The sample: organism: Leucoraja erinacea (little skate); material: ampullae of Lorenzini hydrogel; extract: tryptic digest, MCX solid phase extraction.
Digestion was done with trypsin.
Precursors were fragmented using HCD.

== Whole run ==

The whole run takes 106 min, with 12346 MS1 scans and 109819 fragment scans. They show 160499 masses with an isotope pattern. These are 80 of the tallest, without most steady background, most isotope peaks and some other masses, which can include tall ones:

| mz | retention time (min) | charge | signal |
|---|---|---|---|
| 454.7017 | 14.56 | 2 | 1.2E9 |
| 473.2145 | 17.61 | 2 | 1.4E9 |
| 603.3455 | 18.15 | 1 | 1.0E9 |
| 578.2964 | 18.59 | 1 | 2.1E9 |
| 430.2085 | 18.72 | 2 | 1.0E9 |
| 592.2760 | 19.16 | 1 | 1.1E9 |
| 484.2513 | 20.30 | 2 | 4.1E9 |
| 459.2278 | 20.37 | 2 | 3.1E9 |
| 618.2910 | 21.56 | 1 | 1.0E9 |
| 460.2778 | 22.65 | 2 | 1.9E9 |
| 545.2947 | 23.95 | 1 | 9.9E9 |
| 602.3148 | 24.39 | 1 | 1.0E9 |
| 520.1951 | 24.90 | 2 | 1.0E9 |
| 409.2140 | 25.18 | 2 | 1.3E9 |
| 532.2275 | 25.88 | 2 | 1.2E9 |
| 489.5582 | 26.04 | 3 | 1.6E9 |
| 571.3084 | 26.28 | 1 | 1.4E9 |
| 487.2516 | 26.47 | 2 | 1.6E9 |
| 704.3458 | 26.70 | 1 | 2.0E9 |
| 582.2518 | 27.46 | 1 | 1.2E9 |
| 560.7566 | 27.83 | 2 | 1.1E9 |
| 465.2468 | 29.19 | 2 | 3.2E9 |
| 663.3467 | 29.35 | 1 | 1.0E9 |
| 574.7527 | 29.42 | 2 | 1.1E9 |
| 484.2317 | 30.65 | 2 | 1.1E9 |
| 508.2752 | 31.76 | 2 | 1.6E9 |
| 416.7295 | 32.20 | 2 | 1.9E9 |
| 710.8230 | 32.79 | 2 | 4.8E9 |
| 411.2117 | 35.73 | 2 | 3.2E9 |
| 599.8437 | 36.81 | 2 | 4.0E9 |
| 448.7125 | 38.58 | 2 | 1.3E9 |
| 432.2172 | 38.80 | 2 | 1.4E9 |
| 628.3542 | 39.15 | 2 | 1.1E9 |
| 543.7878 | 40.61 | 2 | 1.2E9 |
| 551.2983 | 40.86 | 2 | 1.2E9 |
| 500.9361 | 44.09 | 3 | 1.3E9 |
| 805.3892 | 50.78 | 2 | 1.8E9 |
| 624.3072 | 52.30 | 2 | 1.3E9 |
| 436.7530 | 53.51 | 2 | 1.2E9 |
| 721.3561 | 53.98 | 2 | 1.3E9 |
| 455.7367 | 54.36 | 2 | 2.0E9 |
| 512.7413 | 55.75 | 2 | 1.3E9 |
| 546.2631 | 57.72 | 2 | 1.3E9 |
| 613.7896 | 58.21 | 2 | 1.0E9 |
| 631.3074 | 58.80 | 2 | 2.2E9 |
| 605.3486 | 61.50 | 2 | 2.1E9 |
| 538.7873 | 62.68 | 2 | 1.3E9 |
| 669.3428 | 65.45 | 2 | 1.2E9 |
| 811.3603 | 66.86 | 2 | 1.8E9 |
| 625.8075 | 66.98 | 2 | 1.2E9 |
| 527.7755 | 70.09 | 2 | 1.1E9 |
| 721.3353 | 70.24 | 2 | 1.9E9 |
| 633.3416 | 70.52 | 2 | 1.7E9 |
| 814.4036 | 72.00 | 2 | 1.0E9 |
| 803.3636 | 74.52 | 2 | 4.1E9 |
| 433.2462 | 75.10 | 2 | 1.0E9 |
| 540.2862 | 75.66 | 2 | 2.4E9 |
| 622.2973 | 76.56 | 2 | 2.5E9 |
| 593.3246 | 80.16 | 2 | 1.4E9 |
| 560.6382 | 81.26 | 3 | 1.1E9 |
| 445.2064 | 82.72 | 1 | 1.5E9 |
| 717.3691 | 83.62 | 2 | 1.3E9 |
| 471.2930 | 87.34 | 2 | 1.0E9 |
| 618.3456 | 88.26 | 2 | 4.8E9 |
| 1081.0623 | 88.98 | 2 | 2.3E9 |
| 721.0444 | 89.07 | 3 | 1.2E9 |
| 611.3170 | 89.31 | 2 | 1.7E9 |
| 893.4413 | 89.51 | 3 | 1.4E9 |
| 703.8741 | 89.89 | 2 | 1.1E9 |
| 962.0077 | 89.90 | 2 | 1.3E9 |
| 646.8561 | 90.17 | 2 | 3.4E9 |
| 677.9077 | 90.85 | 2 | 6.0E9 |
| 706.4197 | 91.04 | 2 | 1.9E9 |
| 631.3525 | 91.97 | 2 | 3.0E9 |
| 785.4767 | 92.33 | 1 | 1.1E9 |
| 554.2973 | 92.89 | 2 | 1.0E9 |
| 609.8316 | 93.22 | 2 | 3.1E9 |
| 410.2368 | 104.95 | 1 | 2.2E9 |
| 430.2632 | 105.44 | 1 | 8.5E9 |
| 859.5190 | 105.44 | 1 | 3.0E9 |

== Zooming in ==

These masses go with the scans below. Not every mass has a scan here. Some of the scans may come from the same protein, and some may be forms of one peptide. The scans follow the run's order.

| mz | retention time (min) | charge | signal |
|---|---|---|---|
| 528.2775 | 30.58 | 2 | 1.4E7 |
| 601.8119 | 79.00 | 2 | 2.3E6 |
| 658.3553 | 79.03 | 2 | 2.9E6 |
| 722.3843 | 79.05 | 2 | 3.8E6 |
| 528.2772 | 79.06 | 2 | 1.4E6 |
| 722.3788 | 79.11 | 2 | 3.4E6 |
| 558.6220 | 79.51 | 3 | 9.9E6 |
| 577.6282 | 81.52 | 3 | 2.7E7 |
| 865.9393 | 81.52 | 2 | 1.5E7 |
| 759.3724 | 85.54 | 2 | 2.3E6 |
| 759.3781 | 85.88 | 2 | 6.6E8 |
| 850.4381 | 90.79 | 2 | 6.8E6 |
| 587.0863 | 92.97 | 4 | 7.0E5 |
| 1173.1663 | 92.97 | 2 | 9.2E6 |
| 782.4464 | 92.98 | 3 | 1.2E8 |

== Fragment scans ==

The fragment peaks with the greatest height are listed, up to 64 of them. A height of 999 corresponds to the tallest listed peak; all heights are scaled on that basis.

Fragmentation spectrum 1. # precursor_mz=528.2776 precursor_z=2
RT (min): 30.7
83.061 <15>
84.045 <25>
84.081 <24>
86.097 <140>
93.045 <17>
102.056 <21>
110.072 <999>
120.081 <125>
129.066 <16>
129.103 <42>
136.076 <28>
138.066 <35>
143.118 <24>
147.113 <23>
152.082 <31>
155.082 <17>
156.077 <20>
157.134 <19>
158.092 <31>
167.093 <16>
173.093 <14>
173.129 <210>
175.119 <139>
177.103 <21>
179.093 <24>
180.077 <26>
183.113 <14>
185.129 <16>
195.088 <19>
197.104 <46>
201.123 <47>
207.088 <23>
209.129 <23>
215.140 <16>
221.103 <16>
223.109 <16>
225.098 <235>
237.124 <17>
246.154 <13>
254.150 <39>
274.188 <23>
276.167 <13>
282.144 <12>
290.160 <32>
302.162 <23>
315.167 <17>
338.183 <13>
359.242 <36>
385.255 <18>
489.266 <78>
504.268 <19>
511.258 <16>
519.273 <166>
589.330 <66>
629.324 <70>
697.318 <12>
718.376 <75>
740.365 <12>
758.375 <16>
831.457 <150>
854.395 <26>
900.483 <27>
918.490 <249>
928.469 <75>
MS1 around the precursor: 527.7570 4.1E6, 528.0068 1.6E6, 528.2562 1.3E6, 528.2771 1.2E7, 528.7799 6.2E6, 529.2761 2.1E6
Assigned peaks: immonium E-H2O at 84.05, immonium L/I at 86.10, immonium E at 102.06, immonium H at 110.07, internal LA-CO at 157.13, y1-NH3 at 158.09, internal SL-CO at 173.13, y1 at 175.12, internal SL-H2O at 183.11, internal LA at 185.13, a2 at 197.10, internal SL at 201.12, b2-H2O at 207.09, b2 at 225.10, y2 at 246.15, b3 at 338.18, y3 at 359.24, precursor-H2O(2+) at 519.27, y5 at 589.33, b6 at 697.32, y6 at 718.38, y7 at 831.46, y8-H2O at 900.48, y8 at 918.49
Putative IDs:
* HSLETELAR (99%)
Source protein: Transcobalamin 1 (TCN1, A0A0B4UD87, Leucoraja erinaceus)

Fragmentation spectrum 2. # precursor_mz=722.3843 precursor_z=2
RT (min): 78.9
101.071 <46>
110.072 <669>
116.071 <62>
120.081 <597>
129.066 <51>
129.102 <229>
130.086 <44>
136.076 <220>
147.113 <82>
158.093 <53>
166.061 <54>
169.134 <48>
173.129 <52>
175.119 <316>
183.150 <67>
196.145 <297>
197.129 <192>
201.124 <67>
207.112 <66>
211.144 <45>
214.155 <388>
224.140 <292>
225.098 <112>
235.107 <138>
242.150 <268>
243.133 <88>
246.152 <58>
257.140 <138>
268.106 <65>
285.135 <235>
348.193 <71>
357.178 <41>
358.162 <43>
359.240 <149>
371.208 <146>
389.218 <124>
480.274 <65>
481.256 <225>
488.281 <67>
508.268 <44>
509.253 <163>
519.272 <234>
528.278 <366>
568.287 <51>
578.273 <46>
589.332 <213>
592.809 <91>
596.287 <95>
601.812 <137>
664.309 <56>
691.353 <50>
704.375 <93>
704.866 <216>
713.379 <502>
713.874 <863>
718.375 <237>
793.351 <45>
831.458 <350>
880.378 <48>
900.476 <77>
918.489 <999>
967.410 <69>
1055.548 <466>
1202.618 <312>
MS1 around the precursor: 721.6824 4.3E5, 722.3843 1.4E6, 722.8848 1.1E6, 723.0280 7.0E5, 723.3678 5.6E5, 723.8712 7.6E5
Relative to scan 1, the neutral mass is about 388.21 Da heavier. Shared peaks include that scan's y1, y3, y5, y6, y7 and y8.
Assigned peaks: a1 at 101.07, immonium H at 110.07, immonium F at 120.08, y1-NH3 at 158.09, internal SL-CO at 173.13, y1 at 175.12, internal SL at 201.12, a2 at 214.16, b2-H2O at 224.14, internal HS at 225.10, b2 at 242.15, internal LE at 243.13, internal FH-CO at 257.14, internal FH at 285.14, y3 at 359.24, b3-H2O at 371.21, b3 at 389.22, y4 at 488.28, b4-H2O at 508.27, b4-NH3 at 509.25, y9-H2O(2+) at 519.27, y9(2+) at 528.28, y5 at 589.33, y10-H2O(2+) at 592.81, b5-NH3 at 596.29, y10(2+) at 601.81, precursor-H2O(2+) at 713.38, precursor-NH3(2+) at 713.87, y6 at 718.38, y7 at 831.46, y8-H2O at 900.48, y8 at 918.49, y9 at 1055.55, y10 at 1202.62
Putative IDs:
* QLFHSLETELAR (99%)
Source protein: Transcobalamin 1 (TCN1, A0A0B4UD87, Leucoraja erinaceus)

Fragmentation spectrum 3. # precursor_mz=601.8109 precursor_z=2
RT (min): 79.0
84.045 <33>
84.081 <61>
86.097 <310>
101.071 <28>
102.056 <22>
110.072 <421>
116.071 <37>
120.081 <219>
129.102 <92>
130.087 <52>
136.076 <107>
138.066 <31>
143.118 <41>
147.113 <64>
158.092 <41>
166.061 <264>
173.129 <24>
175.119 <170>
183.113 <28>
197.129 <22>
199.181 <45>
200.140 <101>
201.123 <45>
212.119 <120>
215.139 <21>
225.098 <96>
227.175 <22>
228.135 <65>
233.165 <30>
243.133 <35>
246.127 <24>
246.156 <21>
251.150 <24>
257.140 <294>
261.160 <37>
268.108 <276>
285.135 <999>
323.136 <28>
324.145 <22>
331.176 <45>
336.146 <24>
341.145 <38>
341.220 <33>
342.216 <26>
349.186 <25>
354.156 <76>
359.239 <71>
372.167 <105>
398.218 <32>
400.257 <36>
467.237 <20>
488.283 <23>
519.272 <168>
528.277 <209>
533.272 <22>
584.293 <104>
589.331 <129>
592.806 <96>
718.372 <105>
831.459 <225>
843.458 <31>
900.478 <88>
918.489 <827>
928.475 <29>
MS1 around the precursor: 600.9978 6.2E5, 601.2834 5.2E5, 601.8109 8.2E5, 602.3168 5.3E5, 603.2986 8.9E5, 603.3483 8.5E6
Relative to scan 1, this peptide measures about 147.07 Da heavier. Recurring here: scan 1's y1, y2, y3, y5, y6, y7 and y8. Moved by the same mass: scan 1's b2 to 372.17 (b3 here).
Assigned peaks: immonium E-H2O at 84.05, immonium L/I at 86.10, immonium E at 102.06, immonium H at 110.07, immonium F at 120.08, y1-NH3 at 158.09, internal SL-CO at 173.13, y1 at 175.12, internal SL-H2O at 183.11, internal SL at 201.12, internal LE-CO at 215.14, internal HS at 225.10, internal LE at 243.13, y2 at 246.16, a2 at 257.14, b2 at 285.14, y3-NH3 at 342.22, b3-H2O at 354.16, y3 at 359.24, b3 at 372.17, b4-H2O at 467.24, y4 at 488.28, y9-H2O(2+) at 519.27, y9(2+) at 528.28, y5 at 589.33, precursor-H2O(2+) at 592.81, y6 at 718.37, y7 at 831.46, y8-H2O at 900.48, y8 at 918.49
Putative IDs:
* FHSLETELAR (99%)
Source protein: Transcobalamin 1 (TCN1, A0A0B4UD87, Leucoraja erinaceus)

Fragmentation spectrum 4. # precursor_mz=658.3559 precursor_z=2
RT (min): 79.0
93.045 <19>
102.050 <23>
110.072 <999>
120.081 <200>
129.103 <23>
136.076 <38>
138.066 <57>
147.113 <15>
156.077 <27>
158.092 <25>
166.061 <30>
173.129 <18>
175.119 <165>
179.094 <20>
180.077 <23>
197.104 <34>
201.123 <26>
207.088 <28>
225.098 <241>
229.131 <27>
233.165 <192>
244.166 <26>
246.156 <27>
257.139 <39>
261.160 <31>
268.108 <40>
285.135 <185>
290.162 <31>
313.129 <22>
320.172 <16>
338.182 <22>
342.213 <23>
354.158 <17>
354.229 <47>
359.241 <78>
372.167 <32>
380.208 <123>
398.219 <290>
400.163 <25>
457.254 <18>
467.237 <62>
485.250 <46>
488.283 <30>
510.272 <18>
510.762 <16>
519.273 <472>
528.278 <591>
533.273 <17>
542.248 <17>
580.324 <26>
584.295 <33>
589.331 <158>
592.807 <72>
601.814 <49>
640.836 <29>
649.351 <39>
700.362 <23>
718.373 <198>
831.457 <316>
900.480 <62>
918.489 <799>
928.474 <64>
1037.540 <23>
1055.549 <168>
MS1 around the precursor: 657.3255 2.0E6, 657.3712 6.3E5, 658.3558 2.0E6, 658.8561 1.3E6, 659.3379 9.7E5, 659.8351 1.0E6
Relative to scan 3, the neutral mass is about 113.09 Da heavier. The two peak together, so the shorter may have broken off the longer in the ion source. Recurring here: scan 3's y2, y3, y4, y5, y6, y7, y8 and y9(2+). Moved by the same mass: that scan's b2 to 398.22 (b3 here), b3 to 485.25 (b4 here).
Assigned peaks: immonium H at 110.07, immonium F at 120.08, y1-NH3 at 158.09, internal SL-CO at 173.13, y1 at 175.12, internal HS-CO at 197.10, internal SL at 201.12, internal HS-H2O at 207.09, internal HS at 225.10, y2-NH3 at 229.13, a2 at 233.17, y2 at 246.16, internal FH-CO at 257.14, b2 at 261.16, internal FH at 285.14, internal HSL-H2O at 320.17, internal HSL at 338.18, y3-NH3 at 342.21, internal FHS-H2O at 354.16, y3 at 359.24, internal FHS at 372.17, b3-H2O at 380.21, b3 at 398.22, a4 at 457.25, b4-H2O at 467.24, b4 at 485.25, y4 at 488.28, y9-H2O(2+) at 519.27, y9(2+) at 528.28, b5-H2O at 580.32, y5 at 589.33, y10-H2O(2+) at 592.81, y10(2+) at 601.81, precursor-H2O(2+) at 649.35, y6-H2O at 700.36, y6 at 718.37, y7 at 831.46, y8-H2O at 900.48, y8 at 918.49, y9-H2O at 1037.54, y9 at 1055.55
Putative IDs:
* LFHSLETELAR (99%)
Source protein: Transcobalamin 1 (TCN1, A0A0B4UD87, Leucoraja erinaceus)

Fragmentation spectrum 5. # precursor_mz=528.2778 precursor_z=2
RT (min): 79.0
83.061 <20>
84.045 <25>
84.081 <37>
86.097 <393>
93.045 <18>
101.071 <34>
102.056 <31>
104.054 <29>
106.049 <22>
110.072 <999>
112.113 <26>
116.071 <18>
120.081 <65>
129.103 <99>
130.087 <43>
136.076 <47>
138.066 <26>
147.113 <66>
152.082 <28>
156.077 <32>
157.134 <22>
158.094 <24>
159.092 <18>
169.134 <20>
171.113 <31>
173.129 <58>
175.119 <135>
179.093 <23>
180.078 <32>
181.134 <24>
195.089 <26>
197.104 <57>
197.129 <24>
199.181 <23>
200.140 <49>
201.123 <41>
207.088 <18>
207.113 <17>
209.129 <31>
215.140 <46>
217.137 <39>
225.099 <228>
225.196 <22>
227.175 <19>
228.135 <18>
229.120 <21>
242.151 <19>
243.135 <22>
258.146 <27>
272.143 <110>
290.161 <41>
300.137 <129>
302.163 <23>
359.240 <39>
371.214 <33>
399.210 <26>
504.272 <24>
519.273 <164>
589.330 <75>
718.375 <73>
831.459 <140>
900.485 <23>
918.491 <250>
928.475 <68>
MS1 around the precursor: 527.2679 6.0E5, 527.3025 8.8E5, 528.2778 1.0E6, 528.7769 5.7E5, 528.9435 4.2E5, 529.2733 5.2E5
Same precursor as scan 1, but 48 min later. The peaks in common include that scan's b2, y1, y3, y5, y6, y7 and y8.
Assigned peaks: immonium E-H2O at 84.05, immonium L/I at 86.10, immonium E at 102.06, immonium H at 110.07, y1-NH3 at 158.09, internal SL-CO at 173.13, y1 at 175.12, a2 at 197.10, internal SL at 201.12, b2-H2O at 207.09, internal LE-CO at 215.14, b2 at 225.10, internal LE at 243.14, y3 at 359.24, precursor-H2O(2+) at 519.27, y5 at 589.33, y6 at 718.38, y7 at 831.46, y8-H2O at 900.49, y8 at 918.49
Putative IDs:
* HSLETELAR (99%)
Source protein: Transcobalamin 1 (TCN1, A0A0B4UD87, Leucoraja erinaceus)

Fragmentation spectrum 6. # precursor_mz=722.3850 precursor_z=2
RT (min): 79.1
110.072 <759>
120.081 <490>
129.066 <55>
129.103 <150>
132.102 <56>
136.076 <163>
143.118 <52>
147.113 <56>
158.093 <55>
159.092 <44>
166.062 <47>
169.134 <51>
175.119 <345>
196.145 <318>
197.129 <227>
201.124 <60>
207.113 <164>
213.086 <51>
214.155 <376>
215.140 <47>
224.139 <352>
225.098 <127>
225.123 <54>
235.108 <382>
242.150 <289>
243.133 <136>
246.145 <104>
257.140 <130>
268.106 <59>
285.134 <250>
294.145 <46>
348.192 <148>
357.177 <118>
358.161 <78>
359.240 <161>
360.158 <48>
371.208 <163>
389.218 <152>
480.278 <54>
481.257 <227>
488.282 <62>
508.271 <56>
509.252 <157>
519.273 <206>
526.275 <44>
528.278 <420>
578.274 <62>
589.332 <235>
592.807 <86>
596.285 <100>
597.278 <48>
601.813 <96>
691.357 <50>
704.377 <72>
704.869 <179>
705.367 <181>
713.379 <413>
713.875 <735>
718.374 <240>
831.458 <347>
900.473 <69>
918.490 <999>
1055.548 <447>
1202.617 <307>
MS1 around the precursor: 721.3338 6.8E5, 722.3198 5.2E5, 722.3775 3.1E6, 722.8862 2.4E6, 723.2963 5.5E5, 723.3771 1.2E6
The same precursor as scan 2 and at about the same time. Recurring here: scan 2's y5, y6, y7, y8, y9, y9(2+), y10 and y10(2+).
Assigned peaks: immonium H at 110.07, immonium F at 120.08, y1-NH3 at 158.09, y1 at 175.12, internal SL at 201.12, a2 at 214.16, internal LE-CO at 215.14, b2-H2O at 224.14, internal HS at 225.10, b2-NH3 at 225.12, b2 at 242.15, internal LE at 243.13, internal FH-CO at 257.14, internal FH at 285.13, y3 at 359.24, b3-H2O at 371.21, b3 at 389.22, y4 at 488.28, b4-H2O at 508.27, b4-NH3 at 509.25, y9-H2O(2+) at 519.27, b4 at 526.28, y9(2+) at 528.28, y5 at 589.33, y10-H2O(2+) at 592.81, b5-NH3 at 596.29, y10(2+) at 601.81, precursor-H2O(2+) at 713.38, precursor-NH3(2+) at 713.88, y6 at 718.37, y7 at 831.46, y8-H2O at 900.47, y8 at 918.49, y9 at 1055.55, y10 at 1202.62
Putative IDs:
* QLFHSLETELAR (99%)
Source protein: Transcobalamin 1 (TCN1, A0A0B4UD87, Leucoraja erinaceus)

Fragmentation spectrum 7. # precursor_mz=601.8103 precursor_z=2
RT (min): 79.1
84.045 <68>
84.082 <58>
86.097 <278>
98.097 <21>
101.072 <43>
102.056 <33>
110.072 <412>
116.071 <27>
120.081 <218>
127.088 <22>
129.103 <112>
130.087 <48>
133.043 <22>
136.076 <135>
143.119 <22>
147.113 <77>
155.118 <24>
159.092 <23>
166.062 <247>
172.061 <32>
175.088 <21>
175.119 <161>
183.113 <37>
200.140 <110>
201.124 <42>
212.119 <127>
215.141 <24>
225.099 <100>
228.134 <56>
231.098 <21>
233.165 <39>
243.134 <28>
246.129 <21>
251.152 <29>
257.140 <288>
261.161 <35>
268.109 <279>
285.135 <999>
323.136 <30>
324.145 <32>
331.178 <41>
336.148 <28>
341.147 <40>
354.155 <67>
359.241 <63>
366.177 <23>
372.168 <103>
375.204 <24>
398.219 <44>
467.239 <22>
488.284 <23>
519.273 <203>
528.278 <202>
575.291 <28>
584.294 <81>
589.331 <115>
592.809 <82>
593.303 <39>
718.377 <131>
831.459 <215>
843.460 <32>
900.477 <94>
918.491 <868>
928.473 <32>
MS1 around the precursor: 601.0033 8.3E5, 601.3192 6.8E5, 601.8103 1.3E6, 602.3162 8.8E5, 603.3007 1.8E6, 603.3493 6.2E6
The same precursor as scan 3 and at about the same time. Shared peaks include scan 3's y1, y3, y4, y5, y6, y7, y8 and y9(2+).
Assigned peaks: immonium E-H2O at 84.05, immonium L/I at 86.10, immonium E at 102.06, immonium H at 110.07, immonium F at 120.08, y1 at 175.12, internal SL-H2O at 183.11, internal SL at 201.12, internal LE-CO at 215.14, internal HS at 225.10, internal ET at 231.10, internal LE at 243.13, a2 at 257.14, b2 at 285.14, b3-H2O at 354.16, y3 at 359.24, b3 at 372.17, b4-H2O at 467.24, y4 at 488.28, y9-H2O(2+) at 519.27, y9(2+) at 528.28, y5 at 589.33, precursor-H2O(2+) at 592.81, precursor-NH3(2+) at 593.30, y6 at 718.38, y7 at 831.46, y8-H2O at 900.48, y8 at 918.49
Putative IDs:
* FHSLETELAR (99%)
Source protein: Transcobalamin 1 (TCN1, A0A0B4UD87, Leucoraja erinaceus)

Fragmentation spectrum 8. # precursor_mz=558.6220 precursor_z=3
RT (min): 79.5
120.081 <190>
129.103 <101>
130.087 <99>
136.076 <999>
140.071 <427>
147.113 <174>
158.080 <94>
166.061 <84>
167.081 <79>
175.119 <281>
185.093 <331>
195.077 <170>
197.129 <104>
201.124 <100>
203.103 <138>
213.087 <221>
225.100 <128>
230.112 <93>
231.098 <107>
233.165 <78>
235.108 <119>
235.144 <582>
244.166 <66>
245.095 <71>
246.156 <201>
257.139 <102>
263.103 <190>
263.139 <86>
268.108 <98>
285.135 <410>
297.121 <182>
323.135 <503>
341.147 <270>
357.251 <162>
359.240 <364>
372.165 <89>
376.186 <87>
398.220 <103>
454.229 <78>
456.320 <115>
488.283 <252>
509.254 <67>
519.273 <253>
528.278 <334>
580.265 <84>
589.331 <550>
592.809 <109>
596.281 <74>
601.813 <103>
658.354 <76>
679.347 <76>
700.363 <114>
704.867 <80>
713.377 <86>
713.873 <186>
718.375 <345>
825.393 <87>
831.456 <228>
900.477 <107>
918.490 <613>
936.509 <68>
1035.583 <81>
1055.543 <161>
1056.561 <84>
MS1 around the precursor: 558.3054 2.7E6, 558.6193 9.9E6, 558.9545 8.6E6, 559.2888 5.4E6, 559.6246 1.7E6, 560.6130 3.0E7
Relative to scan 6, the neutral mass is about 230.09 Da heavier. Recurring here: that scan's y4, y5, y6, y7, y8, y9, y9(2+) and y10(2+).
Assigned peaks: immonium F at 120.08, y1 at 175.12, internal SL at 201.12, a2 at 203.10, b2-H2O at 213.09, internal HS at 225.10, internal TQ at 230.11, b2 at 231.10, y2 at 246.16, internal FH-CO at 257.14, internal FH at 285.14, b3-H2O at 341.15, y3 at 359.24, internal FHS at 372.17, internal LFH at 398.22, b4-H2O at 454.23, y4 at 488.28, y9-H2O(2+) at 519.27, y9(2+) at 528.28, y5 at 589.33, y10-H2O(2+) at 592.81, y10(2+) at 601.81, y11(2+) at 658.35, y6-H2O at 700.36, y12-H2O(2+) at 713.38, y12-NH3(2+) at 713.87, y6 at 718.38, b7-H2O at 825.39, y7 at 831.46, y8-H2O at 900.48, y8 at 918.49, y9 at 1055.54
Putative IDs:
* ETQLFHSLETELAR (99%)
Source protein: Transcobalamin 1 (TCN1, A0A0B4UD87, Leucoraja erinaceus)

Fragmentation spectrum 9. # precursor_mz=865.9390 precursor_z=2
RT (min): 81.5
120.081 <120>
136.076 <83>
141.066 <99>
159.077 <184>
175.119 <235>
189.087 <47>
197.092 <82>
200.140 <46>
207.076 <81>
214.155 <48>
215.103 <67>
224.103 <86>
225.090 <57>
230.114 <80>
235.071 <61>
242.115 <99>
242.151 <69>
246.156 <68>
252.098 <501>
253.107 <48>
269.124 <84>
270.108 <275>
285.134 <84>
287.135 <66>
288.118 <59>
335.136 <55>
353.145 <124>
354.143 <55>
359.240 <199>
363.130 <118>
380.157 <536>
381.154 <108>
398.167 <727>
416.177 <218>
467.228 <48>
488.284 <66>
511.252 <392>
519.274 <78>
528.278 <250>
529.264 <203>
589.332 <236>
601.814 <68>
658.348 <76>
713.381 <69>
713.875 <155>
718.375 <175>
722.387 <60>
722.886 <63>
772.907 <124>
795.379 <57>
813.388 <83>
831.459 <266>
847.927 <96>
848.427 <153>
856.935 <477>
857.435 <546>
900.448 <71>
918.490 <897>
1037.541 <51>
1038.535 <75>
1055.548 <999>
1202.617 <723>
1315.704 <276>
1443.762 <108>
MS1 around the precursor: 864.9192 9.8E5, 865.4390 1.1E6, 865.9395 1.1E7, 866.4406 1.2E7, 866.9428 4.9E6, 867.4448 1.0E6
Compared with scan 8, the neutral mass is about 57.02 Da heavier. The peaks in common include that scan's y4, y5, y6, y7, y8, y9, y9(2+) and y10(2+). Shifted by that mass: scan 8's b2 to 288.12.
Assigned peaks: immonium F at 120.08, a1 at 159.08, y1 at 175.12, internal QL-CO at 214.16, internal TQ at 230.11, internal QL at 242.15, y2 at 246.16, b2-H2O at 270.11, internal FH at 285.13, b2 at 288.12, y3 at 359.24, b3-H2O at 398.17, b3 at 416.18, internal HSLE at 467.23, y4 at 488.28, b4-H2O at 511.25, y9-H2O(2+) at 519.27, y9(2+) at 528.28, b4 at 529.26, y5 at 589.33, y10(2+) at 601.81, y12-H2O(2+) at 713.38, y12-NH3(2+) at 713.88, y6 at 718.38, y12(2+) at 722.39, y12(2+) M+1 at 722.89, y13(2+) at 772.91, b6-H2O at 795.38, b6 at 813.39, y7 at 831.46, precursor-H2O(2+) at 856.94, precursor-H2O(2+) M+1 at 857.44, y8 at 918.49, y9-H2O at 1037.54, y9 at 1055.55, y10 at 1202.62, y11 at 1315.70, y12 at 1443.76
Putative IDs:
* (cam)-ETQLFHSLETELAR (90%)
Source protein: Transcobalamin 1 (TCN1, A0A0B4UD87, Leucoraja erinaceus)

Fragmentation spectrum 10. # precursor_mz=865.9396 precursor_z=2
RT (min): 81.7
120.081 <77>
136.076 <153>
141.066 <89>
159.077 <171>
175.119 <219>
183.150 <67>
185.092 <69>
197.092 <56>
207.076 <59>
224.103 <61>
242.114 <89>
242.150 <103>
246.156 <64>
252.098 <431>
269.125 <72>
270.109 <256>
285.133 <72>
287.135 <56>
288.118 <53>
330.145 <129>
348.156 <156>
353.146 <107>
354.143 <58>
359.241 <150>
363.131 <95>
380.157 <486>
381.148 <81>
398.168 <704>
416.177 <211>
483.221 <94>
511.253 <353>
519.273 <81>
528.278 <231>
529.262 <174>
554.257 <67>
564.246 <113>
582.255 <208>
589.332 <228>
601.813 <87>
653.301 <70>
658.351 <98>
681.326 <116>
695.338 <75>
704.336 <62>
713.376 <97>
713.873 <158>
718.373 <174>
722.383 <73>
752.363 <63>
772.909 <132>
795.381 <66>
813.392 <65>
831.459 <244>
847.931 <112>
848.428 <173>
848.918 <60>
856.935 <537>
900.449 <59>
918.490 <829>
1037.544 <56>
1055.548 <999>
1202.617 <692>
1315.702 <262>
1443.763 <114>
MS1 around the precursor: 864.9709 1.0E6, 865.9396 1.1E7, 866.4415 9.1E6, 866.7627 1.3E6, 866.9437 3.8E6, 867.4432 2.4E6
The same precursor as scan 9 and at about the same time. Shared peaks include that scan's y9, y9(2+), y10, y10(2+), y11, y12, y12(2+) and y13(2+).
Assigned peaks: immonium F at 120.08, a1 at 159.08, y1 at 175.12, internal QL at 242.15, y2 at 246.16, b2-H2O at 270.11, internal FH at 285.13, b2 at 288.12, y3 at 359.24, b3-H2O at 398.17, b3 at 416.18, b4-H2O at 511.25, y9-H2O(2+) at 519.27, y9(2+) at 528.28, b4 at 529.26, y5 at 589.33, y10(2+) at 601.81, y11(2+) at 658.35, y12-H2O(2+) at 713.38, y12-NH3(2+) at 713.87, y6 at 718.37, y12(2+) at 722.38, y13(2+) at 772.91, b6-H2O at 795.38, b6 at 813.39, y7 at 831.46, precursor-H2O(2+) at 856.94, y8 at 918.49, y9-H2O at 1037.54, y9 at 1055.55, y10 at 1202.62, y11 at 1315.70, y12 at 1443.76
Putative IDs:
* (cam)-ETQLFHSLETELAR (90%)
Source protein: Transcobalamin 1 (TCN1, A0A0B4UD87, Leucoraja erinaceus)

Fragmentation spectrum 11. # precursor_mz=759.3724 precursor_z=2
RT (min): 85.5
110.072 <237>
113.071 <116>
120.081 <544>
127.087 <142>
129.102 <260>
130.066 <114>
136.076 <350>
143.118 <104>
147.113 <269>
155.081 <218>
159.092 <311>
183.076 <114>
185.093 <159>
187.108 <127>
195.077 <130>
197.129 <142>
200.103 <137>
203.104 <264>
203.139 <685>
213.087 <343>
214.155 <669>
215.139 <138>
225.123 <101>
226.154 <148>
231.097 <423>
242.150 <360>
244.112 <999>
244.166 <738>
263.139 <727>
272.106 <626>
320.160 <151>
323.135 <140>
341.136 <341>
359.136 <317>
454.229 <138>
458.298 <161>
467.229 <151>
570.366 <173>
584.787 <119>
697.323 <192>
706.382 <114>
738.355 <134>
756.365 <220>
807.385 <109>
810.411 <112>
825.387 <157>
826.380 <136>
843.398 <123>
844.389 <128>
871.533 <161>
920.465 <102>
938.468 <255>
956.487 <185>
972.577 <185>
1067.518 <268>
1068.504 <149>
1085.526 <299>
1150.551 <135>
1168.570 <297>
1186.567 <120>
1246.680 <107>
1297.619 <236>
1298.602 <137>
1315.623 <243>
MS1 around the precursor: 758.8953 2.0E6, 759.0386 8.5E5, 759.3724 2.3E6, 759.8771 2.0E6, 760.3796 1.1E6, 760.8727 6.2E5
Assigned peaks: immonium H at 110.07, immonium F at 120.08, a2 at 203.10, y2 at 203.14, b2-H2O at 213.09, b2 at 231.10, b4-H2O at 454.23, b10-H2O(2+) at 584.79, b6-H2O at 738.36, b6 at 756.37, b7-H2O at 825.39, b7-NH3 at 826.38, b7 at 843.40, b8-H2O at 938.47, b8 at 956.49, b9-H2O at 1067.52, b9-NH3 at 1068.50, b9 at 1085.53, b10-H2O at 1168.57, b10 at 1186.57, b11-H2O at 1297.62, b11-NH3 at 1298.60, b11 at 1315.62
Putative IDs:
* ETQLFHSLETELA (90%)
Source protein: Transcobalamin 1 (TCN1, A0A0B4UD87, Leucoraja erinaceus)

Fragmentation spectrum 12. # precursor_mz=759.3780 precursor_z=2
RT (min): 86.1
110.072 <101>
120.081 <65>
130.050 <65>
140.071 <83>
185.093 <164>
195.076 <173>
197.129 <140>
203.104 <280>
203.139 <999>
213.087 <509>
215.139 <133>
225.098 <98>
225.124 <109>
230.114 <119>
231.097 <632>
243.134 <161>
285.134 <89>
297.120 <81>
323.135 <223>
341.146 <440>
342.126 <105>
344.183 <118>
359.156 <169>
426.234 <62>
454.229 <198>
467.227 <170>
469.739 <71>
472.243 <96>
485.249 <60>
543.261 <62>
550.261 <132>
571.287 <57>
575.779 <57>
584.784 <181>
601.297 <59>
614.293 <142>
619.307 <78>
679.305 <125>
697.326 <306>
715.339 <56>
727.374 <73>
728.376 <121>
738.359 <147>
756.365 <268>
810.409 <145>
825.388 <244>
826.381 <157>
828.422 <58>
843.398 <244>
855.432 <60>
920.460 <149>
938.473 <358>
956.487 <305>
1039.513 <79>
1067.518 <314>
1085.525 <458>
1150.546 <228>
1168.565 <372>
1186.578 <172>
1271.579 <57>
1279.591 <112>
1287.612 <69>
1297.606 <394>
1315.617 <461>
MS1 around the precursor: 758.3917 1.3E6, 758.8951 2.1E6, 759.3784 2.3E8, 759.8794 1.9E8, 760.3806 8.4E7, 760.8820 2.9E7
Same precursor as scan 11. The peaks in common include scan 11's b2, b6, b7, b8, b9, b10, b11 and y2.
Assigned peaks: immonium H at 110.07, immonium F at 120.08, a2 at 203.10, y2 at 203.14, b2-H2O at 213.09, internal LE-CO at 215.14, internal HS at 225.10, internal LE-H2O at 225.12, internal TQ at 230.11, b2 at 231.10, internal LE at 243.13, internal FH at 285.13, b3-H2O at 341.15, b3-NH3 at 342.13, internal LET at 344.18, b3 at 359.16, b4-H2O at 454.23, internal HSLE at 467.23, b8-H2O(2+) at 469.74, b4 at 472.24, internal LFHS at 485.25, b9(2+) at 543.26, b10-H2O(2+) at 584.78, b5-H2O at 601.30, b5 at 619.31, a6 at 728.38, b6-H2O at 738.36, b6 at 756.37, b7-H2O at 825.39, b7-NH3 at 826.38, b7 at 843.40, b8-H2O at 938.47, b8 at 956.49, b9-H2O at 1067.52, b9 at 1085.53, b10-H2O at 1168.57, b10 at 1186.58, a11 at 1287.61, b11-H2O at 1297.61, b11 at 1315.62
Putative IDs:
* ETQLFHSLETELA (99%)
Source protein: Transcobalamin 1 (TCN1, A0A0B4UD87, Leucoraja erinaceus)

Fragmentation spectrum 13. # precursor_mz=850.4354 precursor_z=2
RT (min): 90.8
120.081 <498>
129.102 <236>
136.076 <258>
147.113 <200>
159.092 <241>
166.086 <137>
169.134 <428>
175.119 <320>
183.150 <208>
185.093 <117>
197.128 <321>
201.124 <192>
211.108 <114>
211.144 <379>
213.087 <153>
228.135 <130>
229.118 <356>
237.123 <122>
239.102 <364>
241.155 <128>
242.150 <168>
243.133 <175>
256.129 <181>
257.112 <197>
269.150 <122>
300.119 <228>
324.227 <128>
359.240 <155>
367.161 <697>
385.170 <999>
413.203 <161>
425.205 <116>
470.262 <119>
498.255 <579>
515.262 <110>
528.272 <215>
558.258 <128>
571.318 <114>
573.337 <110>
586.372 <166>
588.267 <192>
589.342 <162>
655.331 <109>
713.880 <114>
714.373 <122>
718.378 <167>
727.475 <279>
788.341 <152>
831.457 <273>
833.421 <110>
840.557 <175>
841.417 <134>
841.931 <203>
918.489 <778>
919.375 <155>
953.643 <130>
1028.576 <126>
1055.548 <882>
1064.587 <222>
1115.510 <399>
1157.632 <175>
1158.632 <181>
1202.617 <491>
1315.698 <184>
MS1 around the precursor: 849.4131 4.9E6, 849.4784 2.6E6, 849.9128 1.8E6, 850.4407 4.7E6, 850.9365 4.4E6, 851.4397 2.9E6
Relative to scan 8, the neutral mass is about 26.01 Da heavier. The peaks in common include that scan's y1, y3, y6, y7, y8, y9 and y9(2+). Shifted by that mass: scan 8's b2 to 257.11.
Assigned peaks: immonium F at 120.08, y1 at 175.12, internal SL at 201.12, a2 at 229.12, b2-H2O at 239.10, internal QL at 242.15, internal LE at 243.13, b2 at 257.11, y3 at 359.24, b3-H2O at 367.16, b3 at 385.17, a4 at 470.26, b4 at 498.26, y9(2+) at 528.27, y5-H2O at 571.32, y6 at 718.38, y7 at 831.46, precursor-NH3(2+) at 841.93, y8 at 918.49, y9 at 1055.55, y10 at 1202.62, y11 at 1315.70
Putative IDs:
* (+26)-ETQLFHSLETELAR (90%)
Source protein: Transcobalamin 1 (TCN1, A0A0B4UD87, Leucoraja erinaceus)

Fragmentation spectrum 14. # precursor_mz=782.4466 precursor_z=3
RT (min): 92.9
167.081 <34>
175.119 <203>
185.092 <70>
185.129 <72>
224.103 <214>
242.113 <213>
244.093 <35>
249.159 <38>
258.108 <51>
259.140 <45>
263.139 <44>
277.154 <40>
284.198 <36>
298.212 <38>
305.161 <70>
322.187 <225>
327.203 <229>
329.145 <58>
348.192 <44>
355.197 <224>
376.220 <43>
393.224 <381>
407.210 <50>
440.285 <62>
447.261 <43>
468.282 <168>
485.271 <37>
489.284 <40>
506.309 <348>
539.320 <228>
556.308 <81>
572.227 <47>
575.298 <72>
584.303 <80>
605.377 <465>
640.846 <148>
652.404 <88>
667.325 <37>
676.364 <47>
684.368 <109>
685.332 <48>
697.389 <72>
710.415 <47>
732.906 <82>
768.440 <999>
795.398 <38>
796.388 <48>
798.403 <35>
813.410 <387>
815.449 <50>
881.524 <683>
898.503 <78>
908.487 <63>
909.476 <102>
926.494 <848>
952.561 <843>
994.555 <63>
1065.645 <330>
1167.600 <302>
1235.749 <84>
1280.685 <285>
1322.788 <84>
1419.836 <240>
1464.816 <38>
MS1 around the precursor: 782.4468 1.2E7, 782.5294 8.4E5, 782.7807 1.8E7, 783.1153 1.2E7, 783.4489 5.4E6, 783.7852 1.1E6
Assigned peaks: internal PS-H2O at 167.08, y1 at 175.12, internal PS at 185.09, internal LA at 185.13, internal PSG-H2O at 224.10, internal PSG at 242.11, internal NE at 244.09, internal LY-CO at 249.16, internal QE at 258.11, internal YV at 263.14, internal LY at 277.15, internal GLL at 284.20, internal LLA at 298.21, y2-NH3 at 305.16, y2 at 322.19, internal EAQ at 329.15, internal ALY at 348.19, internal IPSG at 355.20, internal LYV at 376.22, y3 at 393.22, b7(2+) at 407.21, internal ALYV at 447.26, internal PSGLL at 468.28, b4 at 485.27, y4-NH3 at 489.28, y4 at 506.31, internal PSGLLA at 539.32, b5 at 556.31, b11-H2O(2+) at 575.30, b11(2+) at 584.30, y5 at 605.38, b12(2+) at 640.85, b6 at 684.37, b13(2+) at 697.39, y13(2+) at 710.42, b14(2+) at 732.91, y6 at 768.44, b7-H2O at 795.40, b7-NH3 at 796.39, b7 at 813.41, y7 at 881.52, a8 at 898.50, b8-H2O at 908.49, b8-NH3 at 909.48, b8 at 926.49, y8 at 952.56, y9 at 1065.65, b11 at 1167.60, y11 at 1235.75, b12 at 1280.69, y12 at 1322.79, y13 at 1419.84, b14 at 1464.82
Putative IDs:
* KLNEAQEIPSGLLALYVLAFR (99%)
Source protein: Transcobalamin 1 (TCN1, A0A0B4UD87, Leucoraja erinaceus)

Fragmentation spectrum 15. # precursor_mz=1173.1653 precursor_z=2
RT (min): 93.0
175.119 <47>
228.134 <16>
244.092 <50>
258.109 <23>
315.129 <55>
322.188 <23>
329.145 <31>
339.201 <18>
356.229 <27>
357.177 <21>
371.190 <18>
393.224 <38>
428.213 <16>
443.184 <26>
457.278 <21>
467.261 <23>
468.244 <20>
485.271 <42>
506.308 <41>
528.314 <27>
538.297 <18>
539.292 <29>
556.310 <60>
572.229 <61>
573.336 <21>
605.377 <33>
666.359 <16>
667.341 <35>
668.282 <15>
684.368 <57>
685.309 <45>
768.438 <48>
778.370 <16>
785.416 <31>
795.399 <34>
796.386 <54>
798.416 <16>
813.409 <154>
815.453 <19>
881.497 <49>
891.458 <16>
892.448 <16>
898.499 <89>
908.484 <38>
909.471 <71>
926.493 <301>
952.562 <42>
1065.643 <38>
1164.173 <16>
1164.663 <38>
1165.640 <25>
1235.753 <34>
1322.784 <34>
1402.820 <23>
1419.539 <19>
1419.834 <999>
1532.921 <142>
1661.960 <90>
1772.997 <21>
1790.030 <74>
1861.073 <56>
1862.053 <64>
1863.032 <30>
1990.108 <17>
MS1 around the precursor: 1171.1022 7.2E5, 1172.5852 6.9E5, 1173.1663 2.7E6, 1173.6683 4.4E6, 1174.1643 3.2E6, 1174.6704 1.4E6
The same neutral mass as scan 14, in a different charge state and at about the same time. Shared peaks include that scan's y4, y5, y6, y8, y9, y11, y12 and y13.
Assigned peaks: y1 at 175.12, internal LN at 228.13, internal NE at 244.09, internal QE at 258.11, internal NEA at 315.13, y2 at 322.19, internal EAQ at 329.15, b3-NH3 at 339.20, b3 at 356.23, internal LNE at 357.18, internal QEI at 371.19, y3 at 393.22, internal LNEA at 428.21, a4 at 457.28, b4-H2O at 467.26, b4-NH3 at 468.24, b4 at 485.27, y4 at 506.31, a5 at 528.31, b5-H2O at 538.30, b5 at 556.31, y5 at 605.38, b6-H2O at 666.36, b6-NH3 at 667.34, b6 at 684.37, y6 at 768.44, a7 at 785.42, b7-H2O at 795.40, b7-NH3 at 796.39, b7 at 813.41, a8 at 898.50, b8-H2O at 908.48, b8-NH3 at 909.47, b8 at 926.49, y8 at 952.56, y9 at 1065.64, precursor-NH3(2+) at 1164.66, y11 at 1235.75, y12 at 1322.78, y13-NH3 at 1402.82, y13 at 1419.83, y14 at 1532.92, y15 at 1661.96, y16-NH3 at 1773.00, y16 at 1790.03, y17 at 1861.07, y18 at 1990.11
Putative IDs:
* KLNEAQEIPSGLLALYVLAFR (99%)
Source protein: Transcobalamin 1 (TCN1, A0A0B4UD87, Leucoraja erinaceus)

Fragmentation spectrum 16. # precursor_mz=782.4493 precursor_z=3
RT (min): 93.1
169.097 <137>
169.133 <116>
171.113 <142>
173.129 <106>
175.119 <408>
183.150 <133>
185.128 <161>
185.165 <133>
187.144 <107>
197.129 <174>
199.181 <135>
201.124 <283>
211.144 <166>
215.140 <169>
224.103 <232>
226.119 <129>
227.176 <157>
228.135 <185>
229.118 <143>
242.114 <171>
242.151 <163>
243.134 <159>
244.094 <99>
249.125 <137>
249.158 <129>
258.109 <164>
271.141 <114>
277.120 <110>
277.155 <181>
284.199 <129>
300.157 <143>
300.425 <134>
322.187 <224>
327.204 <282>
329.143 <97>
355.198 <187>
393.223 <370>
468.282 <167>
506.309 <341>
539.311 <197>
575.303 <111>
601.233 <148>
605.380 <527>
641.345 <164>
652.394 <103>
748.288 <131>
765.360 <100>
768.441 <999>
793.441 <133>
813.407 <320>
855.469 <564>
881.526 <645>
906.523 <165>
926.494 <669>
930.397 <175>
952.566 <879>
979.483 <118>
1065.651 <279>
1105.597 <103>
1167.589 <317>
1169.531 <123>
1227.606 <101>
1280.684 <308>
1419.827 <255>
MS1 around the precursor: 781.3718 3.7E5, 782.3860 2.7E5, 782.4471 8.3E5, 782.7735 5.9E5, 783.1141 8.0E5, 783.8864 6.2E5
The same precursor as scan 14 and at about the same time. Recurring here: scan 14's y3, y4, y5, y6, y7, y8, y9 and y13.
Assigned peaks: internal GL at 171.11, y1 at 175.12, internal IP-CO at 183.15, internal LA at 185.13, internal LL-CO at 199.18, internal IP at 211.14, internal EI-CO at 215.14, internal PSG-H2O at 224.10, internal LL at 227.18, internal LN at 228.14, internal PSG at 242.11, internal EI at 243.13, internal NE at 244.09, internal LY-CO at 249.16, internal QE at 258.11, internal LY at 277.16, internal GLL at 284.20, y2 at 322.19, internal EAQ at 329.14, internal IPSG at 355.20, y3 at 393.22, internal PSGLL at 468.28, y4 at 506.31, b11-H2O(2+) at 575.30, y5 at 605.38, y6 at 768.44, b7 at 813.41, y7 at 881.53, b8 at 926.49, y8 at 952.57, y9 at 1065.65, b11 at 1167.59, b12 at 1280.68, y13 at 1419.83
Putative IDs:
* KLNEAQEIPSGLLALYVLAFR (99%)
Source protein: Transcobalamin 1 (TCN1, A0A0B4UD87, Leucoraja erinaceus)

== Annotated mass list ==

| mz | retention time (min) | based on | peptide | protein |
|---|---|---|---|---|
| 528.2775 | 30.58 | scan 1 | HSLETELAR | TCN1 |
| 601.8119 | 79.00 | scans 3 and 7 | FHSLETELAR | TCN1 |
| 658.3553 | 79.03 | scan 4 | LFHSLETELAR | TCN1 |
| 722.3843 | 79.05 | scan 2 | QLFHSLETELAR | TCN1 |
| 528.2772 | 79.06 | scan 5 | HSLETELAR | TCN1 |
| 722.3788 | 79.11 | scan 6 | QLFHSLETELAR | TCN1 |
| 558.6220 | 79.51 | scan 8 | ETQLFHSLETELAR | TCN1 |
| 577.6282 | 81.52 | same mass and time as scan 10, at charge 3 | (cam)-ETQLFHSLETELAR | TCN1 |
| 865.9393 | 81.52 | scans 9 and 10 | (cam)-ETQLFHSLETELAR | TCN1 |
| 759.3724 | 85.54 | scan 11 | ETQLFHSLETELA | TCN1 |
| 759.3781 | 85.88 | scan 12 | ETQLFHSLETELA | TCN1 |
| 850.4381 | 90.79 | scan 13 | (+26)-ETQLFHSLETELAR | TCN1 |
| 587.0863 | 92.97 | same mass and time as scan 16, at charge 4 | KLNEAQEIPSGLLALYVLAFR | TCN1 |
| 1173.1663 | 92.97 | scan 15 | KLNEAQEIPSGLLALYVLAFR | TCN1 |
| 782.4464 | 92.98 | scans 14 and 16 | KLNEAQEIPSGLLALYVLAFR | TCN1 |

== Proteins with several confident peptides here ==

- Scans 1, 2, 3, 4, 5, 6, 7, 8, 9, 10, 11, 12, 13, 14, 15 and 16: 7 peptides of Transcobalamin 1 (TCN1, A0A0B4UD87, Leucoraja erinaceus). These scans cover residues 64-98 of its 417 residues.